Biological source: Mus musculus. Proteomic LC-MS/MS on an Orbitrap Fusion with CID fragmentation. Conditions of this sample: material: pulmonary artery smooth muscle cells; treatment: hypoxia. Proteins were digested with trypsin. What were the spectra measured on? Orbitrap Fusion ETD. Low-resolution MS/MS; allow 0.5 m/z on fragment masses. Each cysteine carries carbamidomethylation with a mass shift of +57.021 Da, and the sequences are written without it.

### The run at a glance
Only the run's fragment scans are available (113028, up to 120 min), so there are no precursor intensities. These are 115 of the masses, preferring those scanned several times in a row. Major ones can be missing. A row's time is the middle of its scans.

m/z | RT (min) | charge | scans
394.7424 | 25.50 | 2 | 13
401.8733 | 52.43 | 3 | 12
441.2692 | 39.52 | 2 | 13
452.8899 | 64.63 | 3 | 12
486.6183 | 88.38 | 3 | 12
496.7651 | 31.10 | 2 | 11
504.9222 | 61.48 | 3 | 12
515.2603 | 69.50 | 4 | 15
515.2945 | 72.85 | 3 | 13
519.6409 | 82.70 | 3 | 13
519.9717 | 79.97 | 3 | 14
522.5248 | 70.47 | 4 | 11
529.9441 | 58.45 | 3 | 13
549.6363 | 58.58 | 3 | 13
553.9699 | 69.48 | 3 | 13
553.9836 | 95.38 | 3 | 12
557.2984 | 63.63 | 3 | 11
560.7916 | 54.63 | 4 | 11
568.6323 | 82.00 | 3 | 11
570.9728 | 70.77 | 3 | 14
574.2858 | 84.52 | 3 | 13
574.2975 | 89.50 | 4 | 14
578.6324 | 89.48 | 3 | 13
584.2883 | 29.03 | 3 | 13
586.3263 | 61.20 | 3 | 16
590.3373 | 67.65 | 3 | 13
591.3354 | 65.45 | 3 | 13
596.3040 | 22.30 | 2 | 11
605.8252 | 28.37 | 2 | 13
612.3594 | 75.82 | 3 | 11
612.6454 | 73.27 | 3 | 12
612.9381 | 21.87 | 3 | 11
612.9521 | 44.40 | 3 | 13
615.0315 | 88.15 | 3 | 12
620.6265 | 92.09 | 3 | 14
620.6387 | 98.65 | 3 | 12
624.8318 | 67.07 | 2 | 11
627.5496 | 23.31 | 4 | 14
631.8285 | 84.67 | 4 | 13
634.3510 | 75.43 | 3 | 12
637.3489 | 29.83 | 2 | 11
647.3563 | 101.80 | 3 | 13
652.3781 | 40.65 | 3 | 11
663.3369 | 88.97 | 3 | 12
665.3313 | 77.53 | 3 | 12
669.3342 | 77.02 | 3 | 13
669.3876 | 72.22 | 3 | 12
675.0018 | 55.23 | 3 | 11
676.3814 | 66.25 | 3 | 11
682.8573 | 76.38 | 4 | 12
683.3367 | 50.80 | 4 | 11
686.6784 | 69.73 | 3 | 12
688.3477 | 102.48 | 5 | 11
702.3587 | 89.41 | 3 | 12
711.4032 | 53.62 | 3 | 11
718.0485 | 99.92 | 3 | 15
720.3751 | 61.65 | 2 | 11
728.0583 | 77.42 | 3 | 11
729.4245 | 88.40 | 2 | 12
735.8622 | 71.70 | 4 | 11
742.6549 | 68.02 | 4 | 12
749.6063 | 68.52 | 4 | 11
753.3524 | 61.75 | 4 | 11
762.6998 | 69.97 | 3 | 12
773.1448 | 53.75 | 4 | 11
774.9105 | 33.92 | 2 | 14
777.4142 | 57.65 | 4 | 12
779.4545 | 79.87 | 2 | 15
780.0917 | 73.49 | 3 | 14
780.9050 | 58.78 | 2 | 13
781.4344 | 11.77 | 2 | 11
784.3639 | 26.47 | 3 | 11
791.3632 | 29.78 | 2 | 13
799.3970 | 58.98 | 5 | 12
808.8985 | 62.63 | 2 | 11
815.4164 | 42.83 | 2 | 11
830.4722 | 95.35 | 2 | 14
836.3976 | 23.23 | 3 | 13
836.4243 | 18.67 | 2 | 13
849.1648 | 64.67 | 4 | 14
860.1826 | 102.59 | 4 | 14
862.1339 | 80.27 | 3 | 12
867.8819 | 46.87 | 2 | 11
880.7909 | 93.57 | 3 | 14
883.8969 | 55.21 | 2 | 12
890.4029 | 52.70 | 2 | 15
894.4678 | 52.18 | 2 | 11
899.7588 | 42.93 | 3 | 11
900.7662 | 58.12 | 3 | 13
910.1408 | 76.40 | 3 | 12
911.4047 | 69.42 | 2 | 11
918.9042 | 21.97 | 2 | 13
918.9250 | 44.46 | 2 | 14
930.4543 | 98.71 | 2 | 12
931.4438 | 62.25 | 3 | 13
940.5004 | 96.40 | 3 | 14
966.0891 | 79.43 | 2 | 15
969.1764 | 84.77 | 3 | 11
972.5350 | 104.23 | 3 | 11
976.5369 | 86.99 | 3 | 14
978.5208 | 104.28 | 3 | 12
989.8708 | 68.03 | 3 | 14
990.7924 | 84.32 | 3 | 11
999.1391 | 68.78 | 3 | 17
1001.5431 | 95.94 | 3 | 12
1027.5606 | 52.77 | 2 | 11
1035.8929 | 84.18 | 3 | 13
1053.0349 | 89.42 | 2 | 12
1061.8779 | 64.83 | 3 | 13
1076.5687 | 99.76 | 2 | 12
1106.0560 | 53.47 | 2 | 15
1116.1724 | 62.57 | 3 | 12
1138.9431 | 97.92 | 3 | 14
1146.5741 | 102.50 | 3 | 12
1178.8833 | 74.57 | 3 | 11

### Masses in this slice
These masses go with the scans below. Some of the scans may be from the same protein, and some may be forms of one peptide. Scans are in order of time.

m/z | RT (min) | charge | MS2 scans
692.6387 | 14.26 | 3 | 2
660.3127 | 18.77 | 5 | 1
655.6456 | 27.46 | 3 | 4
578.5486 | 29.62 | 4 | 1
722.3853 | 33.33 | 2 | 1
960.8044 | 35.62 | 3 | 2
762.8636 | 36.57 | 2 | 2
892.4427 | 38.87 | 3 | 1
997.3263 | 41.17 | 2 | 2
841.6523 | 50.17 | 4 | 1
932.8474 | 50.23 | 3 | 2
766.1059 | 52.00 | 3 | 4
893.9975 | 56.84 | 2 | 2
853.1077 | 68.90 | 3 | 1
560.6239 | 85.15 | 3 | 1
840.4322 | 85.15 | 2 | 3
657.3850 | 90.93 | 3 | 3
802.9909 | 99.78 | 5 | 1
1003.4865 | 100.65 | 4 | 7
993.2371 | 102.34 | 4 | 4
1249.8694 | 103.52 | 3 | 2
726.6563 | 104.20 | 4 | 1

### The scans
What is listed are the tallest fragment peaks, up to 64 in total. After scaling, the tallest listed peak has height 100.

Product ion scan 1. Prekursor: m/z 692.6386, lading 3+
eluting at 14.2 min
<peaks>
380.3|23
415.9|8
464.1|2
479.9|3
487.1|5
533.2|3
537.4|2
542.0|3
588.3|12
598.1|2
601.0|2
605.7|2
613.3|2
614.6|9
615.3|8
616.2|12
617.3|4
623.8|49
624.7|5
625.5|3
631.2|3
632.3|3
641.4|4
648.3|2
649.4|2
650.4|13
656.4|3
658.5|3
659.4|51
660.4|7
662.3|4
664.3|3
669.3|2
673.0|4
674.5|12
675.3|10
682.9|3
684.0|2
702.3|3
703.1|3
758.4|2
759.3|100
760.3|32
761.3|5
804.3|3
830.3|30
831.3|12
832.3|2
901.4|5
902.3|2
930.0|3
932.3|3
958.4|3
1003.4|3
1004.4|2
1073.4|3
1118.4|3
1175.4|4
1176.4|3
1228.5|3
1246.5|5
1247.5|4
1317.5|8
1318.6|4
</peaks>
ID: AGEASAESTGAADGAAPEEGEAK
How sure: 0.99
Protein: Brain acid soluble protein 1 (Basp1, Q91XV3)
Peak labels:
- y7 2+, 380.3
- y8 2+, 415.9
- b6, 487.1
- y5, 533.2
- b14 2+, 588.3
- b15-H2O 2+, 614.6
- b7, 616.2
- b7 M+1, 617.3
- b15 2+, 623.8
- b16-H2O 2+, 650.4
- b16 2+, 659.4
- y6, 662.3
- y7, 759.3
- y7 M+1, 760.3
- b9, 804.3
- y8, 830.3
- y8 M+1, 831.3
- y9, 901.4
- y9 M+1, 902.3
- b11, 932.3
- y10, 958.4
- b12, 1003.4
- b12 M+1, 1004.4
- y11, 1073.4
- b13, 1118.4
- b14, 1175.4
- b14 M+1, 1176.4
- b15-H2O, 1228.5
- b15, 1246.5
- b15 M+1, 1247.5
- b16, 1317.5
- b16 M+1, 1318.6

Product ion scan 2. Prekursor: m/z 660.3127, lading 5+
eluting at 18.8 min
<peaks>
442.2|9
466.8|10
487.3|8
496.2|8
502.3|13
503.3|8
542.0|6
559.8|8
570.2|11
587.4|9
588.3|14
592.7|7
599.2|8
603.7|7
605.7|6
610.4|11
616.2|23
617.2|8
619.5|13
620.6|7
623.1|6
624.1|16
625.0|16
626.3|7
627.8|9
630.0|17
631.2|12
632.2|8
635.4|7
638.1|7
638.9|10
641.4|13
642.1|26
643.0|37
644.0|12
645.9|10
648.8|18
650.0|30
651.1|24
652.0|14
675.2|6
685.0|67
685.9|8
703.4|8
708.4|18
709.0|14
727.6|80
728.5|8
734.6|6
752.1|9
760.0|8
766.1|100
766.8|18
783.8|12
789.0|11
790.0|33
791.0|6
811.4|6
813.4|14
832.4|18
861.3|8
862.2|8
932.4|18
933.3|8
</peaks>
Compared with scan 1, the neutral mass is about 1221.63 Da heavier. The peaks in common include scan 1's b6, b7 and b11.
ID: AGEASAESTGAADGAAPEEGEAKKTEAPAAAGPEAK
How sure: 0.90
Protein: Brain acid soluble protein 1 (Basp1, Q91XV3)
Peak labels:
- b6, 487.3
- b7, 616.2
- b7 M+1, 617.2
- y7-NH3, 626.3
- y7, 643.0
- y7 M+1, 644.0
- y21 3+ or y14 2+, 685.0
- b8, 703.4
- y23 3+, 727.6
- y24 3+, 766.1
- y9, 811.4
- y26 3+ or y17 2+, 813.4
- b10, 861.3
- b11, 932.4
- b11 M+1, 933.3

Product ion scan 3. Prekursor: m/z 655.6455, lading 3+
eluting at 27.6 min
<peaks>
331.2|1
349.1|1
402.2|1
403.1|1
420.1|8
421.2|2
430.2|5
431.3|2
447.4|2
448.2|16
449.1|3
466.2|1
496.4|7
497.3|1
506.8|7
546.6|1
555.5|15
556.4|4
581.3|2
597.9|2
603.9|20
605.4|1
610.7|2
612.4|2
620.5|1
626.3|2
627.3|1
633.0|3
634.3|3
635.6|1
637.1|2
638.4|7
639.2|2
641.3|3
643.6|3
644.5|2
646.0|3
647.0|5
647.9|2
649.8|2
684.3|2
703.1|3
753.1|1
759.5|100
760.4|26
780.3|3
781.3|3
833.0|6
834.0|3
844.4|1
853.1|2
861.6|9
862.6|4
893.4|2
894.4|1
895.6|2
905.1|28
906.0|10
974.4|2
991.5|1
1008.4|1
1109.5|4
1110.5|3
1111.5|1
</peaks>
ID: GVSGFP[+15.9949]GADGIP[+15.9949]GHP[+15.9949]GQGGPR
How sure: 0.50
Other contenders: GVSGFP[+15.9949]GADGIPGHP[+15.9949]GQGGP[+15.9949]R [0.10]; GVSGFP[+15.9949]GADGIP[+15.9949]GHPGQGGP[+15.9949]R [0.10]
Protein: Collagen alpha-2(IV) chain (Col4a2, P08122), if the peptide is right
Peak labels (top candidate):
- a5 or y13-H2O 3+, 420.1
- b5-H2O, 430.2
- b5, 448.2
- b5 M+1, 449.1
- y17 3+, 555.5
- y12 2+, 581.3
- y19 3+, 603.9
- b14 2+, 641.3
- y15 2+, 703.1
- y16 2+, 759.5
- y17 2+, 833.0
- y18 2+, 861.6
- y19 2+, 905.1

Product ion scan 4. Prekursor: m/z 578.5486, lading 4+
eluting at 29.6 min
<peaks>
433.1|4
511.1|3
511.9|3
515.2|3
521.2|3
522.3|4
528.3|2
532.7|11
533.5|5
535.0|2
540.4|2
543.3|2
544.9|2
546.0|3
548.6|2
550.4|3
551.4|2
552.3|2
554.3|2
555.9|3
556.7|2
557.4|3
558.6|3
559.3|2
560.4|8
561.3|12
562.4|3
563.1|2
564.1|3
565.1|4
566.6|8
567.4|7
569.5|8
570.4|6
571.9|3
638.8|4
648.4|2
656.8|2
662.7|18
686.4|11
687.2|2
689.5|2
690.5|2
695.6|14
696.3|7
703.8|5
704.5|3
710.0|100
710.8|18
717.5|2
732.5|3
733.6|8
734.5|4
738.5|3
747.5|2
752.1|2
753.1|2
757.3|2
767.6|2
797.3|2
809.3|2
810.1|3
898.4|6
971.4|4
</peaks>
ID: AIAAAHTYLLKHPDDEMMKR
How sure: 0.95
Protein: Cartilage-associated protein (Crtap, Q9CYD3)
Peak labels:
- y16 3+, 662.7
- y18 3+, 710.0

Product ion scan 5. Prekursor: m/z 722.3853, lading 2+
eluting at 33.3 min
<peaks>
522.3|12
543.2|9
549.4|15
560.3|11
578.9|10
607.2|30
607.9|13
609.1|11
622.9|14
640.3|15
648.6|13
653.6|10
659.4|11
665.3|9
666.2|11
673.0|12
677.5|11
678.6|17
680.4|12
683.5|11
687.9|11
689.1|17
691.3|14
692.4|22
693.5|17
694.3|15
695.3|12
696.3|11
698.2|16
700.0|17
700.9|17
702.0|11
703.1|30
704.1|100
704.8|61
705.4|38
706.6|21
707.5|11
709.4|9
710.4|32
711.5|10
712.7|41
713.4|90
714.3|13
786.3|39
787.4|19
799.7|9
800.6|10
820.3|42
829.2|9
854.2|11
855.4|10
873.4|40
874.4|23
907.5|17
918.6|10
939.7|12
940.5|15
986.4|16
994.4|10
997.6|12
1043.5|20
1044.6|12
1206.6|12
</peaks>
ID: VMGLGLSPEEKQR
How sure: 0.99
Protein: Apoptosis-inducing factor 1, mitochondrial (Aifm1, Q9Z0X1)
Peak labels:
- y9 2+, 522.3
- y4-NH3 or a6, 543.2
- y4, 560.3
- y10 2+, 578.9
- y11 2+, 607.2
- b7-H2O, 640.3
- y5, 689.1
- precursor-H2O 2+, 713.4
- y6, 786.3
- y6 M+1, 787.4
- y7, 873.4
- y7 M+1, 874.4
- y8, 986.4
- y9, 1043.5
- y9 M+1, 1044.6

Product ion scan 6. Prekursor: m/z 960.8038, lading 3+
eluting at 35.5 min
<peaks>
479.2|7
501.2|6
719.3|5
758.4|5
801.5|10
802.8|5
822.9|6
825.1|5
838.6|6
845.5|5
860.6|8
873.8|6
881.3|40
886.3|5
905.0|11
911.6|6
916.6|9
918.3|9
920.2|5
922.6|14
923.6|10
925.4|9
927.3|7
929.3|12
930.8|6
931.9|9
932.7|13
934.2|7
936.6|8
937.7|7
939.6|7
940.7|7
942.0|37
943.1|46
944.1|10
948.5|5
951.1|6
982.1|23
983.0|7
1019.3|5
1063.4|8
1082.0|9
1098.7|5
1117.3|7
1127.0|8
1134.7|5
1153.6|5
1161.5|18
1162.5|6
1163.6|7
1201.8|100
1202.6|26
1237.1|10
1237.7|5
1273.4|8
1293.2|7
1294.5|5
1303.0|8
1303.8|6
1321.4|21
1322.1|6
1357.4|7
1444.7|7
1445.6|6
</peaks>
ID: APAPAAPAAAEPQAEAPAAAASSEQSVAVKE and a sodium ion in place of a proton (+21.982 Da), position not fixed by the fragments
How sure: 0.40
Protein: Brain acid soluble protein 1 (Basp1, Q91XV3), if the peptide is right
Peak labels:
- b6, 479.2
- b18 2+, 802.8
- y17 2+, 822.9
- b19 2+, 838.6
- y19 2+ or b11-H2O, 922.6
- y10, 1063.4
- y22 2+, 1082.0
- y11, 1134.7
- y25 2+, 1201.8
- y26 2+, 1237.1
- b29 2+, 1303.0
- y28 2+, 1321.4
- y15, 1444.7
- y15 M+1, 1445.6

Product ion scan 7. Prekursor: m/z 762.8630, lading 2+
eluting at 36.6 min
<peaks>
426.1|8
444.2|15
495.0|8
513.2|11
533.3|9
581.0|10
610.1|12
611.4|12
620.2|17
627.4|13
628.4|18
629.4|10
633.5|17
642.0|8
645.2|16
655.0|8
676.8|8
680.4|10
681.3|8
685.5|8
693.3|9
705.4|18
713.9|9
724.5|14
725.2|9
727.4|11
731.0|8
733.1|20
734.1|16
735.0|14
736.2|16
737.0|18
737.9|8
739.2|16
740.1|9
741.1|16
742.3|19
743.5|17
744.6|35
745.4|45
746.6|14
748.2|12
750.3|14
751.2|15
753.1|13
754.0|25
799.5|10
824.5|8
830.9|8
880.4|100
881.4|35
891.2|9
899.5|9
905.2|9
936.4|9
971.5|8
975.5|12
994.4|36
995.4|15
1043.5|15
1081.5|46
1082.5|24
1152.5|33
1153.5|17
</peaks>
ID: DGSLASNPYSGDLTK
How sure: 0.99
Protein: Ubiquitin-associated protein 2-like (Ubap2l, Q80X50)
Peak labels:
- b5-H2O, 426.1
- b5, 444.2
- b6-H2O, 513.2
- y5, 533.3
- y6, 620.2
- y12 2+, 633.5
- b7, 645.2
- y13 2+, 676.8
- y14 2+, 705.4
- b8-NH3, 725.2
- b8, 742.3
- precursor-H2O 2+, 754.0
- y8, 880.4
- y8 M+1, 881.4
- y9, 994.4
- y9 M+1, 995.4
- y10, 1081.5
- y10 M+1, 1082.5
- y11, 1152.5
- y11 M+1, 1153.5

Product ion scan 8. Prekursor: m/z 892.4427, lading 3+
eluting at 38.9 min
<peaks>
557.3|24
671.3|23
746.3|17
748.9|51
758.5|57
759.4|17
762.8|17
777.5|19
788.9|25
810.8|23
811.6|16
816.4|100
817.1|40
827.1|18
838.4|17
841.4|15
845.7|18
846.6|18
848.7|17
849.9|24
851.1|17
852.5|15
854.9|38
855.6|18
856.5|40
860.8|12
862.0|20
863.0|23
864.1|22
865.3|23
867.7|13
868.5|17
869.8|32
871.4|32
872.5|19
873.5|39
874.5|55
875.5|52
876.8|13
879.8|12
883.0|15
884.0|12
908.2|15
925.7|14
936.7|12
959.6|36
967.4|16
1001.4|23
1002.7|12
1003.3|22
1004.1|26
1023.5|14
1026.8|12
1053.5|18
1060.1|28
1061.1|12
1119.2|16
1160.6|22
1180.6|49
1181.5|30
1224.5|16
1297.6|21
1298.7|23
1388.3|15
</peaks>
ID: IDPIKREDAGEYQCEISNPVSVR
How sure: 0.90
Protein: Cell adhesion molecule CEACAM1 (Ceacam1, P31809)
Peak labels:
- y5, 557.3
- y6, 671.3
- y7 or b13 2+, 758.5
- y21 3+, 816.4
- b14 2+, 838.4
- b7, 852.5
- y15 2+ or y22 3+, 854.9
- y8, 871.4
- y8 M+1, 872.5
- b16 2+, 959.6
- b8, 967.4
- b17 2+, 1003.3
- b18 2+, 1060.1
- y19 2+, 1119.2
- y10, 1160.6
- b11, 1224.5

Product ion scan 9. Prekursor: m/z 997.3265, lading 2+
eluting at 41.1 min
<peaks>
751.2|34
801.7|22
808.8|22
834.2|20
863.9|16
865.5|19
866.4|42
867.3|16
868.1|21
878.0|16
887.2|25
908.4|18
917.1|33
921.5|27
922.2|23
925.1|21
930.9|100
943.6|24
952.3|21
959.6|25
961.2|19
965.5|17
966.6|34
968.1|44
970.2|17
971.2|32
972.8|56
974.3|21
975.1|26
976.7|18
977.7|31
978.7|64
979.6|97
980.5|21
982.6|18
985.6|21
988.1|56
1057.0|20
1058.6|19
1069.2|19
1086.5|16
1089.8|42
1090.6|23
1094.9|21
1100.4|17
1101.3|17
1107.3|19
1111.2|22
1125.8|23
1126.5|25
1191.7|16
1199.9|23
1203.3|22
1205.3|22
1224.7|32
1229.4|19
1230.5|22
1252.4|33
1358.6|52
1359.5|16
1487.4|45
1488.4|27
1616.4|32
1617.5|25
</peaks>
ID: no peptide assigned

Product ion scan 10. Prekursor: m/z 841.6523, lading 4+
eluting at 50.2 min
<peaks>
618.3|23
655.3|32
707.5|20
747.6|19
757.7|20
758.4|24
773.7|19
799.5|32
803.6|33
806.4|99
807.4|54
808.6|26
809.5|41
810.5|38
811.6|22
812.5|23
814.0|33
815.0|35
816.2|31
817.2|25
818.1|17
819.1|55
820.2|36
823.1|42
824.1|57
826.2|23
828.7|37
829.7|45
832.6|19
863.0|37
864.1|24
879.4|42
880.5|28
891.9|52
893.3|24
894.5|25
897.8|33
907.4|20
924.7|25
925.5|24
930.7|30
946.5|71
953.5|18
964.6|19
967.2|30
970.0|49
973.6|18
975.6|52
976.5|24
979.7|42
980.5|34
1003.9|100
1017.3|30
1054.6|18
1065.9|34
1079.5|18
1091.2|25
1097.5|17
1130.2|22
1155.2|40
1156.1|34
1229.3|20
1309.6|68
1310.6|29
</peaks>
ID: QNAISQPASGSTFSHHSMVSMLGKGFGDVGEAK as its M+1 isotope
How sure: 0.35
Other contenders: QN[+0.9840]AISQPASGSTFSHHSMVSMLGKGFGDVGEAK [0.05]
Protein: Ubiquitin-associated protein 2-like (Ubap2l, Q80X50), if the peptide is right
Peak labels (top candidate):
- y6, 618.3
- b15 2+, 757.7
- b16 2+, 826.2
- y9, 879.4
- y29 3+, 979.7

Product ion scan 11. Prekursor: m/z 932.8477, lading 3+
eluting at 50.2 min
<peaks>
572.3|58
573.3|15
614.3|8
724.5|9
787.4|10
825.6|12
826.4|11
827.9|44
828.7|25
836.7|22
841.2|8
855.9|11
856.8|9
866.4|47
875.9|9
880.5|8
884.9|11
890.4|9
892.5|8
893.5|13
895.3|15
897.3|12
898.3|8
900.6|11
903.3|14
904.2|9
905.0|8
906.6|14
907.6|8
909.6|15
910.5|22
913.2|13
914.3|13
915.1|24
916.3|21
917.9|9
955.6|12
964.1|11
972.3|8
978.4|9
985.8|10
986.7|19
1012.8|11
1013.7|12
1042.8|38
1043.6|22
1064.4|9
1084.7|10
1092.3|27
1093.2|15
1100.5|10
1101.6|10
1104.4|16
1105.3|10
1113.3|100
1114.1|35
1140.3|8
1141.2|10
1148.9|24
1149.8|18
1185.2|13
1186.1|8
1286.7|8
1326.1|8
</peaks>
ID: AEN[+0.9840]GKLVINGKPITIFQERDPTNIK
How sure: 0.75
Other contenders: AENGKLVIN[+0.9840]GKPITIFQERDPTNIK [0.10]
Protein: Glyceraldehyde-3-phosphate dehydrogenase (Gapdh, P16858)
Peak labels (top candidate):
- y5, 572.3
- y5 M+1, 573.3
- b6, 614.3
- y22 3+, 827.9
- y14 2+, 836.7
- y23 3+, 866.4
- y15-NH3 2+, 892.5
- y15 2+, 900.6
- b17 2+, 913.2
- y18 2+, 1042.8
- y19 2+, 1092.3
- y9, 1100.5
- b20 2+, 1113.3
- y20 2+, 1148.9

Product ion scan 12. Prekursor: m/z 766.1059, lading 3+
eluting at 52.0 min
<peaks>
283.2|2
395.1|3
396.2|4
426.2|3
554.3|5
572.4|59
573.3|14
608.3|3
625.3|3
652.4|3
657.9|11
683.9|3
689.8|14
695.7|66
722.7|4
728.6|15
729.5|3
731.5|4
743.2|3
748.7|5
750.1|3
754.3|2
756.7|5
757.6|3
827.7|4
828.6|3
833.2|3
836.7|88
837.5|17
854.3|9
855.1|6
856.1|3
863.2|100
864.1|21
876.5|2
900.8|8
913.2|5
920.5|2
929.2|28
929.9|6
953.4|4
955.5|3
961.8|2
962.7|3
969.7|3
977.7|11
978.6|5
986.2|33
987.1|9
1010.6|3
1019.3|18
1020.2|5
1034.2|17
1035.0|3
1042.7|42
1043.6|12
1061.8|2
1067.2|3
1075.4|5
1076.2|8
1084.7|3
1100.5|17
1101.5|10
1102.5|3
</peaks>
ID: LVINGKPITIFQERDPTNIK
How sure: 0.99
Protein: Glyceraldehyde-3-phosphate dehydrogenase (Gapdh, P16858)
Peak labels:
- y5-H2O, 554.3
- y5, 572.4
- y5 M+1, 573.3
- b6, 625.3
- y17 3+, 657.9
- y18 3+, 695.7
- y19 3+, 728.6
- y12 2+, 731.5
- y14 2+, 836.7
- b15-H2O 2+, 854.3
- b15 2+, 863.2
- y15 2+, 900.8
- y16 2+, 929.2
- y8-NH3, 955.5
- y17 2+, 986.2
- b18 2+, 1019.3
- y18 2+, 1042.7
- y9, 1100.5
- y9 M+1, 1101.5

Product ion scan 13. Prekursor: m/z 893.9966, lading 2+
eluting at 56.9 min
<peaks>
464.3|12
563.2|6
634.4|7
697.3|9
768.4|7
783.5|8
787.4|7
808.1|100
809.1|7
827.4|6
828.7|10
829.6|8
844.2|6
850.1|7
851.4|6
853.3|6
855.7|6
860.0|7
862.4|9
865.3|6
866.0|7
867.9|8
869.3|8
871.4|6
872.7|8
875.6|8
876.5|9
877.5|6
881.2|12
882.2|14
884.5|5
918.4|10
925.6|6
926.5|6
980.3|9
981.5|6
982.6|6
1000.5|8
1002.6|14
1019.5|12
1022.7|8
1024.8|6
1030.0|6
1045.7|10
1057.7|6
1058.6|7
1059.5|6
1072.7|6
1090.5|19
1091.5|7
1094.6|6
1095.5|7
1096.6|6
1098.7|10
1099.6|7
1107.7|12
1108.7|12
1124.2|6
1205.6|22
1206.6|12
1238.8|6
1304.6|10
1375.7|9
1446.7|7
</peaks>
ID: VKLAAVDATMNQVLASR
How sure: 0.99
Protein: a variant or close relative of Protein disulfide-isomerase A6 (Pdia6, Q922R8)
Peak labels:
- b7, 697.3
- b8, 768.4
- y7, 787.4
- b9-H2O, 851.4
- y8, 918.4
- b10-H2O, 982.6
- b10, 1000.5
- y9, 1019.5
- y10, 1090.5
- y10 M+1, 1091.5
- y11, 1205.6
- y11 M+1, 1206.6
- y12, 1304.6
- y13, 1375.7
- y14, 1446.7

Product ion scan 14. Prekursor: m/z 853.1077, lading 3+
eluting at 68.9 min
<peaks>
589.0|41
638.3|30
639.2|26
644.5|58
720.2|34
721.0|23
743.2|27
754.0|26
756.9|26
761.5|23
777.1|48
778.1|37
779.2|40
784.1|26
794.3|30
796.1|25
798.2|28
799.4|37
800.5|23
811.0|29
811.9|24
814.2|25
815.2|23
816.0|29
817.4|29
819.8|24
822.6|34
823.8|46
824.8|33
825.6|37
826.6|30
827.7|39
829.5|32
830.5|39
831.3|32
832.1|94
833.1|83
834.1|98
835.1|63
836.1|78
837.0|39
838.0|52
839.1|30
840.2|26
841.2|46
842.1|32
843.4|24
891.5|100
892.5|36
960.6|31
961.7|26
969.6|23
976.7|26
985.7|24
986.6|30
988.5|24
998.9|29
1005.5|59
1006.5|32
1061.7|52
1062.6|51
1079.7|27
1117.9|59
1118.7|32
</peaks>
ID: ITYRDGLTGELGYLNPGVFTQSR
How sure: 0.90
Protein: Vitamin K-dependent gamma-carboxylase (Ggcx, Q9QYC7)
Peak labels:
- y5, 638.3
- b14 2+, 777.1
- y7, 794.3
- b15 2+, 834.1
- y8, 891.5
- y8 M+1, 892.5
- b18 2+, 960.6
- y9-NH3, 988.5
- y9, 1005.5
- y9 M+1, 1006.5

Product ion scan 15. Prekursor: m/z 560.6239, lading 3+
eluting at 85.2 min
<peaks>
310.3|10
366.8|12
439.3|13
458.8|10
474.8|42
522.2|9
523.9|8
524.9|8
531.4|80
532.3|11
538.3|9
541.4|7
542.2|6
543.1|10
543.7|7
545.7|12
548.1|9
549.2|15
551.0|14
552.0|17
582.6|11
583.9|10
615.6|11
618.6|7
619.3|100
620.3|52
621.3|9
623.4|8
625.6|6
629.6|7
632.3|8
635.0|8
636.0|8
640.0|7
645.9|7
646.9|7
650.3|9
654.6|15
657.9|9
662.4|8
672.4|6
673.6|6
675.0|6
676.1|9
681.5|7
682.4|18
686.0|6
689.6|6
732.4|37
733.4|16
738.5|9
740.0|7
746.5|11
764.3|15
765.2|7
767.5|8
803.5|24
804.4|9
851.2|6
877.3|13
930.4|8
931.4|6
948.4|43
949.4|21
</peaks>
ID: TSISDMELALPDFLK
How sure: 0.99
Protein: Cartilage-associated protein (Crtap, Q9CYD3)
Peak labels:
- y5 2+, 310.3
- y6 2+, 366.8
- b8 2+, 439.3
- y8 2+, 458.8
- b9 2+, 474.8
- y4, 522.2
- b10 2+, 531.4
- y5, 619.3
- y5 M+1, 620.3
- y6, 732.4
- y6 M+1, 733.4
- y13 2+, 746.5
- b7, 764.3
- b7 M+1, 765.2
- b14 2+, 767.5
- y7, 803.5
- y7 M+1, 804.4
- b9-H2O, 930.4
- b9, 948.4
- b9 M+1, 949.4

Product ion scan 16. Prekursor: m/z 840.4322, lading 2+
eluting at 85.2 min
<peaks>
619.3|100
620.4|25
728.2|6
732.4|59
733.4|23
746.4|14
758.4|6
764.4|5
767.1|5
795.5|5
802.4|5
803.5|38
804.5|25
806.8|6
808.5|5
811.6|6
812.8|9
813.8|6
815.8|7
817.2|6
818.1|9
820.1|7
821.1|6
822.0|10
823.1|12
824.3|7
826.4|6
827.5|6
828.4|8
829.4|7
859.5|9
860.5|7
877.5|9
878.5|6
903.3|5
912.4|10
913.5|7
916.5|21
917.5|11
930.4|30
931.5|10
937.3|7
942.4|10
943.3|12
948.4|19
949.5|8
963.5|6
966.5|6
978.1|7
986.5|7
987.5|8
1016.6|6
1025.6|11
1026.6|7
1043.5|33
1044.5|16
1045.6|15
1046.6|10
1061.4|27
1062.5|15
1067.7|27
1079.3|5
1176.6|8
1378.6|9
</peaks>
The same neutral mass as scan 15, at another charge and at about the same time. Recurring here: scan 15's b7, b9, y5, y6 and y7.
ID: TSISDMELALPDFLK
How sure: 0.99
Protein: Cartilage-associated protein (Crtap, Q9CYD3)
Peak labels:
- y5, 619.3
- y5 M+1, 620.4
- y6, 732.4
- y6 M+1, 733.4
- y13 2+ or b7-H2O, 746.4
- b7, 764.4
- y7, 803.5
- y7 M+1, 804.5
- b8-H2O, 859.5
- b8-H2O M+1, 860.5
- b8, 877.5
- b8 M+1, 878.5
- y8, 916.5
- y8 M+1, 917.5
- b9-H2O, 930.4
- b9-H2O M+1, 931.5
- b9, 948.4
- b9 M+1, 949.5
- b10-H2O, 1043.5
- b10-H2O M+1, 1044.5
- y9, 1045.6
- y9 M+1, 1046.6
- b10, 1061.4
- b10 M+1, 1062.5
- y10, 1176.6
- y12, 1378.6

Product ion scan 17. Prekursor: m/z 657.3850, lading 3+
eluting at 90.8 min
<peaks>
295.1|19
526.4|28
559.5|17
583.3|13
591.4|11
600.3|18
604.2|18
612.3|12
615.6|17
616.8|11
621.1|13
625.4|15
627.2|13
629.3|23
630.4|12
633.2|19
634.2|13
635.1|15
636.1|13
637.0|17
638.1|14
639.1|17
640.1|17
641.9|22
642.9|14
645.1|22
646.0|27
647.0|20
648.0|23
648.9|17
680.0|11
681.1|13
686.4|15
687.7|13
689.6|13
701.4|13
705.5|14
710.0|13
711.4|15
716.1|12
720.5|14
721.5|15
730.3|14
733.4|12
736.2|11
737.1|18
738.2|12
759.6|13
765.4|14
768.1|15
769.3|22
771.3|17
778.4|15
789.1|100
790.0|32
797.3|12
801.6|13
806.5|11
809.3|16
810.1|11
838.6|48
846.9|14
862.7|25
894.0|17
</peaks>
ID: FFVPPNIKQWIALLQR
How sure: 0.90
Protein: E3 ubiquitin-protein ligase RNF130 (Rnf130, Q8VEM1)
Peak labels:
- b2, 295.1
- y5, 600.3
- b10 2+, 629.3
- y10 2+, 635.1
- b12 2+, 721.5
- y13 2+, 789.1
- y14 2+, 838.6

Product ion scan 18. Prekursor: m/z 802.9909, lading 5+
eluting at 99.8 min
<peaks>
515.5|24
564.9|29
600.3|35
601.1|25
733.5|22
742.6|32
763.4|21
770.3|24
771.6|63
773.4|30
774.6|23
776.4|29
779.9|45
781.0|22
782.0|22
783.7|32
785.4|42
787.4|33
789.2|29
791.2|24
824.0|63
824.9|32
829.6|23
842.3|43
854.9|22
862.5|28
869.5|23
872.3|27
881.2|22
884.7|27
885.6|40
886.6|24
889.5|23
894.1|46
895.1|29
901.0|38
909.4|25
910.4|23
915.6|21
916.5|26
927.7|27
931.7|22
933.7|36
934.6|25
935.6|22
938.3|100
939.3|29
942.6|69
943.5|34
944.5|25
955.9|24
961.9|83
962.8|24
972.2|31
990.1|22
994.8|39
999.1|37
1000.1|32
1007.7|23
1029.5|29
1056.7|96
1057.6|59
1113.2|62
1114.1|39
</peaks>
ID: AAICSGKVEIVAINDPFIDLNYMVYMFQYDSTHGK as its M+1 isotope
How sure: 0.90
Protein: Glyceraldehyde-3-phosphate dehydrogenase (Gapdh, P16858)
Peak labels:
- b10 2+, 515.5
- b11 2+, 564.9
- b12 2+, 600.3
- y18 3+, 742.6
- b15 2+, 771.6
- b8, 787.4
- y20 3+, 824.0
- b9, 916.5
- y25 3+, 994.8
- b19 2+, 1007.7
- b10, 1029.5
- y17 2+, 1056.7
- y18 2+, 1113.2

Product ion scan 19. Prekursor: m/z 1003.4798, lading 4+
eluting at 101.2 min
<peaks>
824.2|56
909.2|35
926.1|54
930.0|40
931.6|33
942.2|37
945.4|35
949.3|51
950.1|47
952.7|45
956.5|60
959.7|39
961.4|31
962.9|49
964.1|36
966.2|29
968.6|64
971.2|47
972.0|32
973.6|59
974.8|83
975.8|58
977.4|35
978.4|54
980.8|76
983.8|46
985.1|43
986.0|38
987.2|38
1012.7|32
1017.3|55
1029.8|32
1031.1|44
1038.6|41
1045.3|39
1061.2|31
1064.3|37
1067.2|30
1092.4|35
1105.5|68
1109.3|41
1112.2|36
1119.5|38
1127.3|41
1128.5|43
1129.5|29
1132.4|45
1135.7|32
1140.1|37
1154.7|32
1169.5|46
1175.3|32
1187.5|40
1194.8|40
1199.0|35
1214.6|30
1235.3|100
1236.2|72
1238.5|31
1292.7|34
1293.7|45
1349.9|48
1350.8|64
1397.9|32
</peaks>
ID: AAICSGKVEIVAIN[+0.9840]DPFIDLNYMVYMFQYDSTHGK
How sure: 0.20
Other contenders: AAICSGKVEIVAINDPFIDLNYMVYMFQ[+0.9840]YDSTHGK [0.10]
Protein: Glyceraldehyde-3-phosphate dehydrogenase (Gapdh, P16858), if the peptide is right
Peak labels (top candidate):
- b11, 1128.5
- b11 M+1, 1129.5
- y20 2+, 1235.3
- y21 2+, 1292.7

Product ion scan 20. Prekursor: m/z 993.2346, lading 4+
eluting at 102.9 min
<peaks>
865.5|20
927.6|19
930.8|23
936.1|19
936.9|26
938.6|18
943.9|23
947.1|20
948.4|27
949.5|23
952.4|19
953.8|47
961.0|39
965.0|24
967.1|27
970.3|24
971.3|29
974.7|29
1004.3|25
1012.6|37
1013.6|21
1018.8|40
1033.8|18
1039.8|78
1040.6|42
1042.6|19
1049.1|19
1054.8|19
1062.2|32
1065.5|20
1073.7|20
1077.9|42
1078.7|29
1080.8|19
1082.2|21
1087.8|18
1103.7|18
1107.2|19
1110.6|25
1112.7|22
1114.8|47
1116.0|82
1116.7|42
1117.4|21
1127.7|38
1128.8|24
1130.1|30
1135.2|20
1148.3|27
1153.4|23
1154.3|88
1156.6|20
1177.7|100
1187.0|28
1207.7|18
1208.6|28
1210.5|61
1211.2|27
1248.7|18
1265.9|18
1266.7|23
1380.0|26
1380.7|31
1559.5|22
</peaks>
ID: VEIVAINDPFIDLNYMVYMFQYDSTHGKFN[+0.9840]GTVK
How sure: 0.80
Other contenders: VEIVAINDPFIDLNYMVYMFQ[+0.9840]YDSTHGKFNGTVK [0.10]
Protein: Glyceraldehyde-3-phosphate dehydrogenase (Gapdh, P16858)
Peak labels (top candidate):
- y17 2+, 1012.6
- y26 3+, 1039.8
- y18 2+, 1062.2
- y27 3+, 1077.9
- y28 3+, 1116.0
- y19 2+, 1127.7
- y31 3+, 1210.5

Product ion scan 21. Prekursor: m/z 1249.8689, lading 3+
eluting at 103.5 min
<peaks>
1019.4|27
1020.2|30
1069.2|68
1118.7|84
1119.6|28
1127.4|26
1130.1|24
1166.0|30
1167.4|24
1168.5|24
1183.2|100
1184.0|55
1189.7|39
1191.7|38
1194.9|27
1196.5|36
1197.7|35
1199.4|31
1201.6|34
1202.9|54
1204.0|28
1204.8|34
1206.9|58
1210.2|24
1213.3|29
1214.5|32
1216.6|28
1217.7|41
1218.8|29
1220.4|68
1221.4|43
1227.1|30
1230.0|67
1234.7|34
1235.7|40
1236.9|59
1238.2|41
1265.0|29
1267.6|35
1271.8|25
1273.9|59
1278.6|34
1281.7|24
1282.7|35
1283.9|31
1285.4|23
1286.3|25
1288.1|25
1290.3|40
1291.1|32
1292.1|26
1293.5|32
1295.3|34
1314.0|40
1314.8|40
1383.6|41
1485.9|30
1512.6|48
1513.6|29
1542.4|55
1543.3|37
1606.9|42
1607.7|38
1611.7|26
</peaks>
ID: ELYDFAQEHLMDDDEGEVVEYVDDLLETEESA
How sure: 0.90
Protein: Cartilage-associated protein (Crtap, Q9CYD3)
Peak labels:
- b17 2+, 1019.4
- b18 2+, 1069.2
- b19 2+, 1118.7
- b20 2+, 1183.2
- y11, 1220.4
- y11 M+1, 1221.4
- b22 2+, 1314.0
- y12, 1383.6
- b25 2+, 1485.9
- y13, 1512.6
- y13 M+1, 1513.6
- b26 2+, 1542.4
- b27 2+, 1606.9
- b13, 1607.7
- y14, 1611.7

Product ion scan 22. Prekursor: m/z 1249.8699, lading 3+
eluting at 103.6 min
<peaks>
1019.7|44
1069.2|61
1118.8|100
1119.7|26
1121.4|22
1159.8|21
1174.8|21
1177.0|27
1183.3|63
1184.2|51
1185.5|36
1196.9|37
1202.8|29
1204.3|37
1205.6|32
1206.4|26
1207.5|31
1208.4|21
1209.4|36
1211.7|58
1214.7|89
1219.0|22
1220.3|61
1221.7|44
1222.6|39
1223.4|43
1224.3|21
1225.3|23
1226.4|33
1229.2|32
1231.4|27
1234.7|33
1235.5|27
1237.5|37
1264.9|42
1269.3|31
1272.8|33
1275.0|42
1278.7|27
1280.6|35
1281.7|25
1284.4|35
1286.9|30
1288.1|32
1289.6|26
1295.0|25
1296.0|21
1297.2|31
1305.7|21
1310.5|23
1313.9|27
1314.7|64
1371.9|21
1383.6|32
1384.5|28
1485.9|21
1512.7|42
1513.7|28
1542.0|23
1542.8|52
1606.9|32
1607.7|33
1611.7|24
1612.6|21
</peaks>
The same precursor as scan 21 and at about the same time. The peaks in common include that scan's b19 2+, b20 2+, b25 2+, b26 2+, b27 2+, y12, y13 and y14.
ID: ELYDFAQEHLMDDDEGEVVEYVDDLLETEESA
How sure: 0.90
Protein: Cartilage-associated protein (Crtap, Q9CYD3)
Peak labels:
- b17 2+, 1019.7
- b18 2+, 1069.2
- b19 2+, 1118.8
- y10, 1121.4
- b20 2+, 1183.3
- b21 2+, 1264.9
- b23 2+, 1371.9
- y12, 1383.6
- y12 M+1, 1384.5
- b25 2+, 1485.9
- y13, 1512.7
- y13 M+1, 1513.7
- b26 2+, 1542.0
- b27 2+, 1606.9
- y14, 1611.7
- y14 M+1, 1612.6

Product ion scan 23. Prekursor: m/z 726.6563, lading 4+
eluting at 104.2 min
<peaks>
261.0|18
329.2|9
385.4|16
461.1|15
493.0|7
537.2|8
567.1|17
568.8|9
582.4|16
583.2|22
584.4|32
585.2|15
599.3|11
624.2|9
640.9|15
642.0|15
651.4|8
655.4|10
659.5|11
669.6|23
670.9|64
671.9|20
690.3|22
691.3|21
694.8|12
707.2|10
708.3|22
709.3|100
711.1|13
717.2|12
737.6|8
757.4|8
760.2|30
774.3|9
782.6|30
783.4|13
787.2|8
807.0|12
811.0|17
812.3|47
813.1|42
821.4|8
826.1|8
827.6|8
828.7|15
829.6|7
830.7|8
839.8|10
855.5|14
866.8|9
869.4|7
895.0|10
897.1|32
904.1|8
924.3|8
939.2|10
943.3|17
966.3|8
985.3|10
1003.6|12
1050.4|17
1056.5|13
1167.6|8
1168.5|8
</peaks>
ID: EASPLQSLLEVLGLLGGVAMMVLIAHLE
How sure: 0.90
Protein: Zinc transporter SLC39A7 (Slc39a7, Q31125)
Peak labels:
- b4, 385.4
- y5, 582.4
- b11 2+, 584.4
- y13 2+, 670.9
- b14-H2O 2+, 717.2
- b15 2+, 782.6
- b16 2+, 811.0
- y16 2+, 812.3
- b17-H2O 2+, 830.7
- b17 2+, 839.8
- y17 2+, 869.4
- y9, 1056.5
- b11, 1167.6

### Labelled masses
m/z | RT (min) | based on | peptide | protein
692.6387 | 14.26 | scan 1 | AGEASAESTGAADGAAPEEGEAK | Basp1
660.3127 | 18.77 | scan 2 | AGEASAESTGAADGAAPEEGEAKKTEAPAAAGPEAK | Basp1
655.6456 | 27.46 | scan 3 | GVSGFP[+15.9949]GADGIP[+15.9949]GHP[+15.9949]GQGGPR (only a guess) | Col4a2, if the peptide is right
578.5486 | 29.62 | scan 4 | AIAAAHTYLLKHPDDEMMKR | Crtap
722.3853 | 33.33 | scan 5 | VMGLGLSPEEKQR | Aifm1
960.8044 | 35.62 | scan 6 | APAPAAPAAAEPQAEAPAAAASSEQSVAVKE + a sodium ion in place of a proton (+21.982 Da) (site open) (only a guess) | Basp1, if the peptide is right
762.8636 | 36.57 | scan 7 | DGSLASNPYSGDLTK | Ubap2l
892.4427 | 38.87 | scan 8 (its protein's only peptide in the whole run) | IDPIKREDAGEYQCEISNPVSVR | Ceacam1 (rests on one peptide)
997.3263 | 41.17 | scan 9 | not assigned | -
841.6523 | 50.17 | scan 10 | QNAISQPASGSTFSHHSMVSMLGKGFGDVGEAK as its M+1 isotope (only a guess) | Ubap2l, if the peptide is right
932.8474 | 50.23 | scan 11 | AEN[+0.9840]GKLVINGKPITIFQERDPTNIK (site uncertain) | Gapdh
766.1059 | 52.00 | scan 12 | LVINGKPITIFQERDPTNIK | Gapdh
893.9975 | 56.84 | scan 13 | VKLAAVDATMNQVLASR | a variant or close relative of Pdia6
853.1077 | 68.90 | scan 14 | ITYRDGLTGELGYLNPGVFTQSR | Ggcx
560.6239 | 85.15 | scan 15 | TSISDMELALPDFLK | Crtap
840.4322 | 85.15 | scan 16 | TSISDMELALPDFLK | Crtap
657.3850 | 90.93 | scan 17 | FFVPPNIKQWIALLQR | Rnf130
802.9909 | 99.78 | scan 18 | AAICSGKVEIVAINDPFIDLNYMVYMFQYDSTHGK as its M+1 isotope | Gapdh
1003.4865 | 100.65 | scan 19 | AAICSGKVEIVAIN[+0.9840]DPFIDLNYMVYMFQYDSTHGK (only a guess) | Gapdh, if the peptide is right
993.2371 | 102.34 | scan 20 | VEIVAINDPFIDLNYMVYMFQYDSTHGKFN[+0.9840]GTVK (site uncertain) | Gapdh
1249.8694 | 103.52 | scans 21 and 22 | ELYDFAQEHLMDDDEGEVVEYVDDLLETEESA | Crtap
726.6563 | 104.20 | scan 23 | EASPLQSLLEVLGLLGGVAMMVLIAHLE | Slc39a7

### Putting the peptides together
- Scans 1 and 2: 2 peptides of Brain acid soluble protein 1 (Basp1, Q91XV3). These scans cover residues 124-159 of its 226 residues. Scan 6 may belong here too.
- Scans 4, 15, 16, 21 and 22: 3 peptides of Cartilage-associated protein (Crtap, Q9CYD3). These scans cover residues 163-182, 223-237 and 369-400 of its 400 residues.
- Scans 11, 12, 18 and 20: 4 peptides of Glyceraldehyde-3-phosphate dehydrogenase (Gapdh, P16858). These scans cover residues 19-84 of its 333 residues. Scan 19 may belong here too.